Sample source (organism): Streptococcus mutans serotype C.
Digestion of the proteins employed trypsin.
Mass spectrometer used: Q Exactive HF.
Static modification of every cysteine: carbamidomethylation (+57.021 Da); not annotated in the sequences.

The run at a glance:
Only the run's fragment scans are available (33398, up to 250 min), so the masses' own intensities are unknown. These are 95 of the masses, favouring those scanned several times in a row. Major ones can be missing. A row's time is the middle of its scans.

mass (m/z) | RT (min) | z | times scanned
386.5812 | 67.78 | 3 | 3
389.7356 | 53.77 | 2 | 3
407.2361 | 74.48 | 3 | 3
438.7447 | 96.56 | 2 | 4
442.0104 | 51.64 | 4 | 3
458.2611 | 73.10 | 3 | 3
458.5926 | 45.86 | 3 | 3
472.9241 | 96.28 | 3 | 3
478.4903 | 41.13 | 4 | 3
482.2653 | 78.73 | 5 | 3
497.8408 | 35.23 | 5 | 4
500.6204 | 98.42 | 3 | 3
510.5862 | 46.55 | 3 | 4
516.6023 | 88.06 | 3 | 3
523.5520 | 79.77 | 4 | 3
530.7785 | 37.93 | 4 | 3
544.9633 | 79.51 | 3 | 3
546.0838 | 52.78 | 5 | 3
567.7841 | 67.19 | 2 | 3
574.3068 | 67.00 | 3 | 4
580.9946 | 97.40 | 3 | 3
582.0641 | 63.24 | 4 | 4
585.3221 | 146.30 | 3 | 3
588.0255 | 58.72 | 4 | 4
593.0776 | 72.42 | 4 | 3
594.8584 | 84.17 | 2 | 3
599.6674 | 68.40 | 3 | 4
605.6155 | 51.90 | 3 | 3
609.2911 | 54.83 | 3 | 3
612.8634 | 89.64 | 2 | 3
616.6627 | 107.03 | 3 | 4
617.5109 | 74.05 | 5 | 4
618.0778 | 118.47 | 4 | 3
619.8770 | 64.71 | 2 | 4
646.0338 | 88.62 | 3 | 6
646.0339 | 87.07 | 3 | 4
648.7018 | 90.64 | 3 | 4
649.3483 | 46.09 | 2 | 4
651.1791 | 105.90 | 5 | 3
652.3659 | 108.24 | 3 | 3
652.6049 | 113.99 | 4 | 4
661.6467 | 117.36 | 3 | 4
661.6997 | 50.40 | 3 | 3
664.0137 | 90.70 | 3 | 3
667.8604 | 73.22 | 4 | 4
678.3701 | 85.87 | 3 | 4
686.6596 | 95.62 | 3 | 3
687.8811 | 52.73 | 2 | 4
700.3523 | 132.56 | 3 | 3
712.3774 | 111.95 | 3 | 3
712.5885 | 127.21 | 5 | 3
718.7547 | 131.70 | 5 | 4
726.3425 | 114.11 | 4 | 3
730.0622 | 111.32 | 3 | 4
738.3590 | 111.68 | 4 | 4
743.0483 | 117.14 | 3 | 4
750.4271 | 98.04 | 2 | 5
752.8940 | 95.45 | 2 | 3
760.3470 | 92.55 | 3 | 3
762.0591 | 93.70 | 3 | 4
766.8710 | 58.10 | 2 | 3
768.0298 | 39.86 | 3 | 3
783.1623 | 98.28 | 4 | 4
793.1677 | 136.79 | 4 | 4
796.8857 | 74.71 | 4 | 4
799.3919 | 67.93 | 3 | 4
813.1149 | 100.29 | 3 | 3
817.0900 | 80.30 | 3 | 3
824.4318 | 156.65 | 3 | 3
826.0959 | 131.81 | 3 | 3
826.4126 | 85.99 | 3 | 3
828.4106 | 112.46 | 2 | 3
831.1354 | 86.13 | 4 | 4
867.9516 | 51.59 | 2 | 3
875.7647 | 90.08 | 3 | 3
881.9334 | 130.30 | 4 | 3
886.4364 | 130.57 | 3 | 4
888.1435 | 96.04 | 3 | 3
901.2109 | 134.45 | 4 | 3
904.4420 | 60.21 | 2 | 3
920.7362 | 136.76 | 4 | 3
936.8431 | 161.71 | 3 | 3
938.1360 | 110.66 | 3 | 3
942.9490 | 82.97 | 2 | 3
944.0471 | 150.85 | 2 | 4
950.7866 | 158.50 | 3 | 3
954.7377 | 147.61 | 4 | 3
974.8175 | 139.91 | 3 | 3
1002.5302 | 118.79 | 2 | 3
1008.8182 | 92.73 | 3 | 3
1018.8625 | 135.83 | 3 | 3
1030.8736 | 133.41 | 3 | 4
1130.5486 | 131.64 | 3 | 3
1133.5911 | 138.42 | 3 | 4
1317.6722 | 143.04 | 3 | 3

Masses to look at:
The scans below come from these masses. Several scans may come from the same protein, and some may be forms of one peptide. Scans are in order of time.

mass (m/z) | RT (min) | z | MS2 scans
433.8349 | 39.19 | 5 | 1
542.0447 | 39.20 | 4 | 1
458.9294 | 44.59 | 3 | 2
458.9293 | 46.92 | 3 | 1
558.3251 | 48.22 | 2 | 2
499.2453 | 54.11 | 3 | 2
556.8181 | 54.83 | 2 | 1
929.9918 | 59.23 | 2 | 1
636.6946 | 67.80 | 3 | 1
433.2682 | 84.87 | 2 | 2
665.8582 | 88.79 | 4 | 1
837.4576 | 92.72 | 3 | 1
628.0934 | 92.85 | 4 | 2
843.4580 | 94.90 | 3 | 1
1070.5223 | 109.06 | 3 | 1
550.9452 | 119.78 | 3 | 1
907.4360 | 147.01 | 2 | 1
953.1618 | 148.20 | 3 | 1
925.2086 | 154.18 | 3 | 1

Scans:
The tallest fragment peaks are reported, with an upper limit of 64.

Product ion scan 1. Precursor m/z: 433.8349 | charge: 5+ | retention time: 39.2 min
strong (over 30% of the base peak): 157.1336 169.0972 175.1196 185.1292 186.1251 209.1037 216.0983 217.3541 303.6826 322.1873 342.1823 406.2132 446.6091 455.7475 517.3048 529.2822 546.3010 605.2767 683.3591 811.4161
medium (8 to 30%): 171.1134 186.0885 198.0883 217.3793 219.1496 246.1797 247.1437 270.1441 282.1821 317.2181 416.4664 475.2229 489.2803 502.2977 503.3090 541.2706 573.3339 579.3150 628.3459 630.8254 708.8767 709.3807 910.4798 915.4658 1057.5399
Rank 1: TNVLAHIGVGQDHHIAGQAVK (90%)
Protein: Sensor protein LytS (lytS, Q8DVB6)
What each peak is: b2-18 (198.0883), b2 (216.0983), y2 (246.1797), y3 (317.2181), y5 (502.2977), y10-18^2+ (529.2822), y6 (573.3339), y12^2+ (630.8254), y14^2+ (708.8767), y14^2+ isotope (709.3807), y10-18 (1057.5399)
Probable second peptide in the scan: IAPALKDGKNVFVGAHGNSIR (5+, m/z 433.65): y1 (175.1196), b2 (185.1292), b3 (282.1821), y4 (489.2803), y5 (546.3010), y6 (683.3591), y8 (811.4161), y9 (910.4798)

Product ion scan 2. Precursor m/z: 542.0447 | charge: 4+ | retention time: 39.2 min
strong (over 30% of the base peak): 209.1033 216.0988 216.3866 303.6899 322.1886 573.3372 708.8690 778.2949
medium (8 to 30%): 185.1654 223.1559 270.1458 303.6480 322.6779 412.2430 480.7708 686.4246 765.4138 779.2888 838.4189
Same neutral mass as scan 1, at another charge and at about the same time. Recurring here: that scan's b2, y6 and y14^2+.
Rank 1: TNVLAHIGVGQDHHIAGQAVK (90%)
Protein: Sensor protein LytS (lytS, Q8DVB6)
What each peak is: b2 (216.0988), internal-LAH (322.1886), y8^2+ (412.2430), y9^2+ (480.7708), y6 (573.3372), y7 (686.4246), y14^2+ (708.8690), y15^2+ (765.4138)

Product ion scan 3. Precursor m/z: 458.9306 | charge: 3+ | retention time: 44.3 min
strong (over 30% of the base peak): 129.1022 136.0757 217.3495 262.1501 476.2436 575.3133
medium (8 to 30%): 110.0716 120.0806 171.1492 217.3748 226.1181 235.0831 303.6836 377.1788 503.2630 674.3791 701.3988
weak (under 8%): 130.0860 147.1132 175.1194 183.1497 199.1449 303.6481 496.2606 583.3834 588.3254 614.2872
Rank 1: MKAAVSIVVVDSR (99%)
Protein: Large ribosomal subunit protein uL10 (rplJ, Q8DUH2)
What each peak is: internal-VV-28 (171.1492), y1 (175.1194), internal-VV (199.1449), y2 (262.1501), y3 (377.1788), y4 (476.2436), y5 (575.3133), b6 (588.3254), y6 (674.3791), b7 (701.3988)

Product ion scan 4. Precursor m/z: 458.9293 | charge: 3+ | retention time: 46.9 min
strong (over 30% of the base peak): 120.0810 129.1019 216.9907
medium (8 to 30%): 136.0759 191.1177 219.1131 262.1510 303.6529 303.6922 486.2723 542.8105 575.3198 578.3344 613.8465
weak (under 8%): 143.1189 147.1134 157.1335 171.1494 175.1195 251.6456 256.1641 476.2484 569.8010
Rank 1: FAALVVVGDRNGR via the M+1 peak (65%); alternatively MKAAVSIVVVDSR (20%)
Protein: Small ribosomal subunit protein uS5 (rpsE, P59125), if the peptide is right
What each peak is (best match): immonium F (120.0810), y1 (175.1195), a2 (191.1177), b2 (219.1131), y4^2+ (251.6456), internal-AAL (256.1641), a3 (262.1510), y9^2+ (486.2723), y10^2+ (542.8105), y11^2+ (578.3344), y12^2+ (613.8465)

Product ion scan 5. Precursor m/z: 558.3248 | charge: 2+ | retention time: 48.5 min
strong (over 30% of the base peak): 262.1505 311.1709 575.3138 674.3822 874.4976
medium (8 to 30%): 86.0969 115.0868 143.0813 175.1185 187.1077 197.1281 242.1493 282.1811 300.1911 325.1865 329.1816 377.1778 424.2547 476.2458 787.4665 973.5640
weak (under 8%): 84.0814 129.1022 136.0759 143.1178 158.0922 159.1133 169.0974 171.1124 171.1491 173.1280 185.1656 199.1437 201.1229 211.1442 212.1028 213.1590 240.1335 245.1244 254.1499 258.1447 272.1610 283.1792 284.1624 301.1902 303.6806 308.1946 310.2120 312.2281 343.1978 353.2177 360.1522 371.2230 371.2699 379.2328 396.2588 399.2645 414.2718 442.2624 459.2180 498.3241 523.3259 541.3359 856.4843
Compared with scan 3, this peptide measures about 259.13 Da lighter. The peaks in common include scan 3's y1, y2, y3, y4, y5 and y6. Shifted by that mass: scan 3's b6 to 329.1816 (b4 here), b7 to 442.2624 (b5 here).
Rank 1: AAVSIVVVDSR (99%)
Protein: Large ribosomal subunit protein uL10 (rplJ, Q8DUH2)
What each peak is: immonium L/I (86.0969), a2 (115.0868), b2 (143.0813), internal-AV-28 (143.1178), y1-17 (158.0922), internal-VS-28 (159.1133), internal-VS-18 (169.0974), internal-AV (171.1124), internal-VV-28 (171.1491), internal-SI-28 (173.1280), y1 (175.1185), internal-IV-28 (185.1656), internal-VS (187.1077), internal-VV (199.1437), internal-SI (201.1229), internal-IV (213.1590), internal-AVS-18 (240.1335), b3 (242.1493), y2-17 (245.1244), internal-AVS (258.1447), y2 (262.1505), internal-VSI-18 (282.1811), internal-VSI (300.1911), b4-18 (311.1709), internal-IVV (312.2281), b4 (329.1816), y3-17 (360.1522), y3 (377.1778), a5 (414.2718), b5-18 (424.2547), b5 (442.2624), y4-17 (459.2180), y4 (476.2458), b6-18 (523.3259), b6 (541.3359), y5 (575.3138), y6 (674.3822), y7 (787.4665), y8-18 (856.4843), y8 (874.4976), y9 (973.5640)

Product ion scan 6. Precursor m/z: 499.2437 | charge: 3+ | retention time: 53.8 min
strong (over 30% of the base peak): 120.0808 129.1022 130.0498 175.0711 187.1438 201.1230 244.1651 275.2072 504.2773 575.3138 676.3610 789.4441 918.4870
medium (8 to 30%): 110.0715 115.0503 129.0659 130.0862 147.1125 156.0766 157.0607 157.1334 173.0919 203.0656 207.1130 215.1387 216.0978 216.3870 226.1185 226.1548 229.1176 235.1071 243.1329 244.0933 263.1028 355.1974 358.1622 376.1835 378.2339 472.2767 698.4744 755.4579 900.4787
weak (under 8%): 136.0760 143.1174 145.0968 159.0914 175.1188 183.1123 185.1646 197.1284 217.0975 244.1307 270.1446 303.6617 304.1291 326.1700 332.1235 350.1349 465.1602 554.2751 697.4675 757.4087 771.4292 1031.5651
Rank 1: DSFDIELTAGGDKK (90%)
Protein: Large ribosomal subunit protein bL12 (rplL, Q8DUG9)
What each peak is: internal-GG (115.0503), immonium F (120.0808), internal-AG (129.0659), y1-18 (129.1022), y1-17 (130.0862), internal-TA-28 (145.0968), y1 (147.1125), internal-TA (173.0919), a2 (175.0711), internal-LT-28 (187.1438), internal-LT-18 (197.1284), internal-DI-28 (201.1230), b2 (203.0656), internal-SF-28 (207.1130), internal-LT (215.1387), internal-SF-18 (217.0975), internal-DI (229.1176), internal-SF (235.1071), internal-IE (243.1329), y5-17^2+ (244.1307), internal-FD (263.1028), y2 (275.2072), b3-18 (332.1235), b3 (350.1349), internal-DIE (358.1622), internal-FDI (376.1835), b4 (465.1602), y5 (504.2773), y6 (575.3138), y7 (676.3610), y8-18 (771.4292), y8 (789.4441), y9-18 (900.4787), y9 (918.4870), y10 (1031.5651)

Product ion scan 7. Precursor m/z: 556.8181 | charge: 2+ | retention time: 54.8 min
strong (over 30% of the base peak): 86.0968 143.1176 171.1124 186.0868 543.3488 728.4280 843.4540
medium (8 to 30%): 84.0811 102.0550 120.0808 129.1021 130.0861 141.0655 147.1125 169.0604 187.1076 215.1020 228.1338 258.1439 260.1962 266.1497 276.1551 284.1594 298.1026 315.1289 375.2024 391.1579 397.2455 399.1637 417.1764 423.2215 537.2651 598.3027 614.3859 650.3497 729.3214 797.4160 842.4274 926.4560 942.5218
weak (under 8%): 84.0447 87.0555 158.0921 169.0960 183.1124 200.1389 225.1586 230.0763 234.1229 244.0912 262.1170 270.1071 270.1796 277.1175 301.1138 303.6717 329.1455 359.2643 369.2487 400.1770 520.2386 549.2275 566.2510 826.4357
Rank 1: GLVDNAPSVLK (99%)
Protein: Large ribosomal subunit protein bL12 (rplL, Q8DUG9)
What each peak is: immonium K-17 (84.0811), immonium L/I (86.0968), immonium N (87.0555), y1-18 (129.1021), y1-17 (130.0861), a2 (143.1176), y1 (147.1125), internal-NA-28 (158.0921), internal-AP (169.0960), b2 (171.1124), internal-NA (186.0868), internal-SV (187.1076), internal-VD (215.1020), internal-DN (230.0763), y2 (260.1962), internal-PSV-18 (266.1497), b3 (270.1796), internal-PSV (284.1594), internal-DNA (301.1138), internal-VDN (329.1455), y3 (359.2643), internal-PSVL (397.2455), y5 (543.3488), y6 (614.3859), y7 (728.4280), y8-17 (826.4357), y8 (843.4540), y9 (942.5218)

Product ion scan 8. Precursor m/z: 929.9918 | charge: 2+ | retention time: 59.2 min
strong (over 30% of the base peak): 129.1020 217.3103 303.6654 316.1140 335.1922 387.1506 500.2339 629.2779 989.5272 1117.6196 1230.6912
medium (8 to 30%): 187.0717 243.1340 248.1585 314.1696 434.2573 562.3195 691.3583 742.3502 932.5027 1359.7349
Rank 1: DAEALEIKGGAIEGAVSTK (99%)
Protein: Large ribosomal subunit protein uL10 (rplJ, Q8DUH2)
What each peak is: y1-18 (129.1020), b2 (187.0717), internal-LE (243.1340), y2 (248.1585), internal-EAL (314.1696), b3 (316.1140), y3 (335.1922), b4 (387.1506), y4 (434.2573), b5 (500.2339), y6 (562.3195), b6 (629.2779), y7 (691.3583), b7 (742.3502), y10 (932.5027), y11 (989.5272), y12 (1117.6196), y13 (1230.6912), y14 (1359.7349)

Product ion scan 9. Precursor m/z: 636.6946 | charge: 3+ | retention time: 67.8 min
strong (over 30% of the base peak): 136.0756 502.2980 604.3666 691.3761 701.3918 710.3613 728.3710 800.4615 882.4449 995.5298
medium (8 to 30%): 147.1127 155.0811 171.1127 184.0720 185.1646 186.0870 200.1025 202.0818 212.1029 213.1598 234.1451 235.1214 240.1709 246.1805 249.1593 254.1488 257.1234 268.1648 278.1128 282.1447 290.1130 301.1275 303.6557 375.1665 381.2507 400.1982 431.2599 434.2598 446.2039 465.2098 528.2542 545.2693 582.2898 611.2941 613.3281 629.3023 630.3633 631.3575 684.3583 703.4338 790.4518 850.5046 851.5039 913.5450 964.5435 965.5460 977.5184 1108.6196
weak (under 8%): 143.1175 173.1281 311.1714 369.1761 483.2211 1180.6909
Rank 1: YHVQTVPGLLVAQAGQVK (99%)
Protein: Conjugal transfer protein TraF (traF, A0AAX1K2F8)
What each peak is: immonium Y (136.0756), internal-GL-28 (143.1175), y1 (147.1127), internal-PG (155.0811), internal-GL (171.1127), internal-LV-28 (185.1646), internal-GQ (186.0870), internal-AQ (200.1025), internal-LV (213.1598), y2 (246.1805), internal-VPG (254.1488), internal-QAG (257.1234), internal-PGL (268.1648), b2 (301.1275), internal-PGLL (381.2507), b3 (400.1982), y4 (431.2599), y5 (502.2980), b4 (528.2542), b5-18 (611.2941), y6-17 (613.3281), b5 (629.3023), y7 (701.3918), b6-18 (710.3613), b6 (728.3710), y8 (800.4615), b8 (882.4449), y9 (913.5450), b9-18 (977.5184), b9 (995.5298), b10 (1108.6196)

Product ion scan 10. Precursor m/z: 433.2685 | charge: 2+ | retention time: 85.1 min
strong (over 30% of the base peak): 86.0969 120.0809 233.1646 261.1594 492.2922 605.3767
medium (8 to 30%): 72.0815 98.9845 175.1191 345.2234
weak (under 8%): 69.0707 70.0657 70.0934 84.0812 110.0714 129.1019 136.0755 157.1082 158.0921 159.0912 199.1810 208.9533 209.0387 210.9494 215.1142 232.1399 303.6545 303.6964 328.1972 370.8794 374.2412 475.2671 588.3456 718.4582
Rank 1: FILFIGR (99%)
Protein: Conjugal transfer protein TraF (traF, A0AAX1K2F8)
What each peak is: immonium L/I (86.0969), immonium F (120.0809), y1-18 (157.1082), y1-17 (158.0921), y1 (175.1191), y2-17 (215.1142), y2 (232.1399), a2 (233.1646), b2 (261.1594), y3-17 (328.1972), y3 (345.2234), b3 (374.2412), y4-17 (475.2671), y4 (492.2922), y5-17 (588.3456), y5 (605.3767), y6 (718.4582)

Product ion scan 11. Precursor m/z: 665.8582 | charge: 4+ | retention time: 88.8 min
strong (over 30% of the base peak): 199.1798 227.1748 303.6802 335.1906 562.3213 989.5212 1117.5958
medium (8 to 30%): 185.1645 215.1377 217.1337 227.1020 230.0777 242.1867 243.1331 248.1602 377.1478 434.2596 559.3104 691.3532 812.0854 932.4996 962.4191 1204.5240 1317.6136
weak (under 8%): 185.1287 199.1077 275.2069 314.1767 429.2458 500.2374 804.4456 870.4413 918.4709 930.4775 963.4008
Against scan 8, this peptide measures about 801.43 Da heavier. Shared peaks include scan 8's y2, y3, y4, y6, y7, y10 and y11.
Rank 1: IINDFAKDAEALEIKGGAIEGAVSTK (90%)
Protein: Large ribosomal subunit protein uL10 (rplJ, Q8DUH2)
What each peak is: internal-AL (185.1287), a2 (199.1798), internal-LE-28 (215.1377), b2 (227.1748), internal-ND (230.0777), internal-IK (242.1867), internal-LE (243.1331), y2 (248.1602), y3 (335.1906), y9-18^2+ (429.2458), y4 (434.2596), y12^2+ (559.3104), y6 (562.3213), y7 (691.3532), y8 (804.4456), y24^3+ (812.0854), y10 (932.4996), y11 (989.5212)

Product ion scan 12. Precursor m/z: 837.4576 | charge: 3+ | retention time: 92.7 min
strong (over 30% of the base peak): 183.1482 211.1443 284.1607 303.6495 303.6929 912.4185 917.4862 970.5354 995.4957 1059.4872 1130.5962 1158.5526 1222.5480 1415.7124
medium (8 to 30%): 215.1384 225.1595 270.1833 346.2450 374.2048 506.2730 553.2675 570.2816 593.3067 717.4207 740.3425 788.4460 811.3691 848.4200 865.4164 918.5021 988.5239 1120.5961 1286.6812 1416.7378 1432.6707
Rank 1: GLVDNAPSVLKEGVAAAEAEELKAK via the M+1 peak (90%)
Protein: Large ribosomal subunit protein bL12 (rplL, Q8DUG9)
What each peak is: b3 (270.1833), internal-PSV (284.1607), y3 (346.2450), b6-17 (553.2675), b6 (570.2816), y6 (717.4207), y7 (788.4460), y8 (917.4862), y19^2+ (970.5354), y9 (988.5239), y22^2+ (1120.5961), y11 (1130.5962), y13 (1286.6812), y14 (1415.7124)

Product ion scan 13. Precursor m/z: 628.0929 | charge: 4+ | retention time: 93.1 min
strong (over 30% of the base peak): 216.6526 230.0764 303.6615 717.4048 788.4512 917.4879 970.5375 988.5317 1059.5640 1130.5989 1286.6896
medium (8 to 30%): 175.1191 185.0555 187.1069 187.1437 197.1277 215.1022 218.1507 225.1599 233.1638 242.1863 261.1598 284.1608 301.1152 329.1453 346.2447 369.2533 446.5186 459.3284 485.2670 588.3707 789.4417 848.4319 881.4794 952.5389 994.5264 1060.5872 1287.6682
Rank 1: GLVDNAPSVLKEGVAAAEAEELKAK (99%)
Protein: Large ribosomal subunit protein bL12 (rplL, Q8DUG9)
What each peak is: internal-SV (187.1069), internal-VD (215.1022), y2 (218.1507), internal-DN (230.0764), a3 (242.1863), internal-PSV (284.1608), internal-DNA (301.1152), internal-VDN (329.1453), y3 (346.2447), y4 (459.3284), y5 (588.3707), y6 (717.4048), y7 (788.4512), y8 (917.4879), y19^2+ (970.5375), y9 (988.5317), y10 (1059.5640), y11 (1130.5989), y13 (1286.6896)

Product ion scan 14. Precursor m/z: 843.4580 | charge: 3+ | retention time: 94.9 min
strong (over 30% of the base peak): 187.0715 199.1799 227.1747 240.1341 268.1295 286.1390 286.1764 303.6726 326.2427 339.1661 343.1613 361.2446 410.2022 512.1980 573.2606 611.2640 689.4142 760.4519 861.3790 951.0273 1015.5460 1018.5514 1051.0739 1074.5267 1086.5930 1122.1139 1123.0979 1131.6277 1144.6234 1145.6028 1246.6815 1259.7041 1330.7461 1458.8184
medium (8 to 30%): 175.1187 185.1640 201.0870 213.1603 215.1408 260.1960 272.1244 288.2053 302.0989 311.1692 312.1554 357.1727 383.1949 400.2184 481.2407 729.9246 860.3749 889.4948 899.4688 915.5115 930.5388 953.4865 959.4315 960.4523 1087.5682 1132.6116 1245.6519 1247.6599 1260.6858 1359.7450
Rank 1: EGVAAAEAEELKAKLEEAGATVTLK (90%)
Protein: Large ribosomal subunit protein bL12 (rplL, Q8DUG9)
What each peak is: b2 (187.0715), internal-AE (201.0870), y2 (260.1960), b3-18 (268.1295), internal-AAE (272.1244), b3 (286.1390), b4-18 (339.1661), internal-AAAE (343.1613), b4 (357.1727), y3 (361.2446), b5-18 (410.2022), b6-18 (481.2407), y7 (689.4142), y14^2+ (729.9246), y8 (760.4519), y9 (889.4948), y17^2+ (915.5115), y18^2+ (951.0273), y19^2+ (1015.5460), y10 (1018.5514), y20^2+ (1051.0739), y21^2+ (1086.5930), y22^2+ (1122.1139), y11 (1131.6277), y12 (1259.7041), y13 (1330.7461)

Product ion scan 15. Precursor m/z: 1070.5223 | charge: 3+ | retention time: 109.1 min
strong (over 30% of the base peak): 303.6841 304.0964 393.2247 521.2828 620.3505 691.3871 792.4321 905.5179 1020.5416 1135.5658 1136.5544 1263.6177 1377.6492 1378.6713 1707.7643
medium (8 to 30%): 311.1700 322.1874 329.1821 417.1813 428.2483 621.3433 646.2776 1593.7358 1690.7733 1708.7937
Rank 1: LSQVAADTGQTVAFLNSENQDDLTAVQAFR (90%)
Protein: Conjugal transfer protein TraF (traF, A0AAX1K2F8)
What each peak is: b3-18 (311.1700), y2 (322.1874), b3 (329.1821), y3 (393.2247), b4 (428.2483), y4 (521.2828), y5 (620.3505), y6 (691.3871), y7 (792.4321), y8 (905.5179), y9 (1020.5416), y10 (1135.5658), y11 (1263.6177), y12 (1377.6492), y14 (1593.7358), y15-17 (1690.7733), y15 (1707.7643)

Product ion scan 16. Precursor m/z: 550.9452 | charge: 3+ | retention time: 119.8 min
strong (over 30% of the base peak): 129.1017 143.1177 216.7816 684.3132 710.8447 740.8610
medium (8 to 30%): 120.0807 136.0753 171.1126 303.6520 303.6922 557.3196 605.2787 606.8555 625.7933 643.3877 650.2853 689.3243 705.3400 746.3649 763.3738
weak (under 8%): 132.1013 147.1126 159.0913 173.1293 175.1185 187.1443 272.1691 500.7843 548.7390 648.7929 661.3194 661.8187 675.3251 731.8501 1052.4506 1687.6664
Rank 1: no confident match

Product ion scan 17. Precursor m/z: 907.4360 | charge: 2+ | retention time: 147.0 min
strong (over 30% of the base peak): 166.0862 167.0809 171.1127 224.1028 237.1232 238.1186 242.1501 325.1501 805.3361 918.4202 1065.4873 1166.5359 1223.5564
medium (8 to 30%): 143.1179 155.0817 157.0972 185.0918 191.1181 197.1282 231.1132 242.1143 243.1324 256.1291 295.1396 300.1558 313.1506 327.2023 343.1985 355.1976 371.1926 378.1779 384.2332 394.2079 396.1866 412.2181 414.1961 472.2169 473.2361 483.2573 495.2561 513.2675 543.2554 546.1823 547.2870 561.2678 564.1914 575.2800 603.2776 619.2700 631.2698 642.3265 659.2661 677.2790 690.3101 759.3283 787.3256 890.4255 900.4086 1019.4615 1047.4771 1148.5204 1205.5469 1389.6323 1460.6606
Rank 1: unknown

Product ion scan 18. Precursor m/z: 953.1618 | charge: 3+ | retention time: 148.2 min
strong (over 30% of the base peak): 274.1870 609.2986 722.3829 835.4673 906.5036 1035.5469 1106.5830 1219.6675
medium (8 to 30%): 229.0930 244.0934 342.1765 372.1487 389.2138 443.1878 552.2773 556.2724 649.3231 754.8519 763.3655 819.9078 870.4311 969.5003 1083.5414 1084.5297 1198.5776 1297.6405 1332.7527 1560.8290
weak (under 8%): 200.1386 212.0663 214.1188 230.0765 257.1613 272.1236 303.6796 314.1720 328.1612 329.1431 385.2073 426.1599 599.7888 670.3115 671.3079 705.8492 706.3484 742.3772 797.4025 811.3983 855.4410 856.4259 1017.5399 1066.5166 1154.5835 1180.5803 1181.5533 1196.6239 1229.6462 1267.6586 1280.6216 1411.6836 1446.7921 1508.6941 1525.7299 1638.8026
Rank 1: TITNGTYELIIDKVVAFNSPAYWNK (30%); alternatively SGLVESGDNIVIVAGVPVGSGGTNTM(ox)RVR (5%)
Protein: Uncharacterized protein (SMU_1209c, Q8DTW1), if the peptide is right
What each peak is (best match): y14-17^2+ (811.3983), y14^2+ (819.9078), b10 (1106.5830), b11 (1219.6675), y14 (1638.8026)

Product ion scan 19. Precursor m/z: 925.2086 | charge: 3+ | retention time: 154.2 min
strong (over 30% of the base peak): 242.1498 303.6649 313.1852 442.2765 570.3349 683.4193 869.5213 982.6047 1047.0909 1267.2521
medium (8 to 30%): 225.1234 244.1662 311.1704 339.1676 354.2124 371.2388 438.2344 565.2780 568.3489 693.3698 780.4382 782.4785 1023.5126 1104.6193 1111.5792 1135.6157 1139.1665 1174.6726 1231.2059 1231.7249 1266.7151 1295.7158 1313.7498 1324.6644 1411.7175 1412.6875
Rank 1: IQALAALPNREGLLSMLLSVLQAPVR (99%)
Protein: Large ribosomal subunit protein uL10 (rplJ, Q8DUH2)
What each peak is: b2-17 (225.1234), b2 (242.1498), b3 (313.1852), y3-17 (354.2124), y3 (371.2388), y4 (442.2765), b6 (568.3489), y5 (570.3349), y6 (683.4193), y7 (782.4785), y8 (869.5213), y9 (982.6047), y19^2+ (1047.0909), y21^2+ (1139.1665), y22^2+ (1174.6726), y23^2+ (1231.2059), y24^2+ (1266.7151), y12 (1313.7498)

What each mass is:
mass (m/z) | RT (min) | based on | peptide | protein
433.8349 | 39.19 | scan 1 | TNVLAHIGVGQDHHIAGQAVK | lytS
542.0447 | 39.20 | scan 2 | TNVLAHIGVGQDHHIAGQAVK | lytS
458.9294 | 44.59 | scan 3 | MKAAVSIVVVDSR | rplJ
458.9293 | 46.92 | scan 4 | FAALVVVGDRNGR via the M+1 peak (uncertain) | rpsE, if the peptide is right
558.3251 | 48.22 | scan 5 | AAVSIVVVDSR | rplJ
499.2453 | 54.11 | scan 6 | DSFDIELTAGGDKK | rplL
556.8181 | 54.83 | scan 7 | GLVDNAPSVLK | rplL
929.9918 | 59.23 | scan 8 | DAEALEIKGGAIEGAVSTK | rplJ
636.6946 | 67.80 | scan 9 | YHVQTVPGLLVAQAGQVK | traF
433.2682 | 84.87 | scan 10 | FILFIGR | traF
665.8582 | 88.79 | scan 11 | IINDFAKDAEALEIKGGAIEGAVSTK | rplJ
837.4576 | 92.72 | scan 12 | GLVDNAPSVLKEGVAAAEAEELKAK via the M+1 peak | rplL
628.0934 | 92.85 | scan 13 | GLVDNAPSVLKEGVAAAEAEELKAK | rplL
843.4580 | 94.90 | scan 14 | EGVAAAEAEELKAKLEEAGATVTLK | rplL
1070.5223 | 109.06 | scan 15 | LSQVAADTGQTVAFLNSENQDDLTAVQAFR | traF
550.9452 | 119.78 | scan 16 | no label | -
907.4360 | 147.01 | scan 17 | no label | -
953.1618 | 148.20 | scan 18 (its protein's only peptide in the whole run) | TITNGTYELIIDKVVAFNSPAYWNK (only a guess) | Uncharacterized protein (Q8DTW1), if the peptide is right (rests on one peptide)
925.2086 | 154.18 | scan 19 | IQALAALPNREGLLSMLLSVLQAPVR | rplJ

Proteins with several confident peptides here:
- Scans 3, 5, 8, 11 and 19: 5 peptides of Large ribosomal subunit protein uL10 (rplJ, Q8DUH2). These scans cover residues 20-32, 96-121 and 124-149 of its 167 residues.
- Scans 6, 7, 12, 13 and 14: 4 peptides of Large ribosomal subunit protein bL12 (rplL, Q8DUG9). These scans cover residues 54-67 and 87-122 of its 122 residues.
- Scans 9, 10 and 15: 3 peptides of Conjugal transfer protein TraF (traF, A0AAX1K2F8). These scans cover residues 29-35, 48-77 and 80-97 of its 115 residues.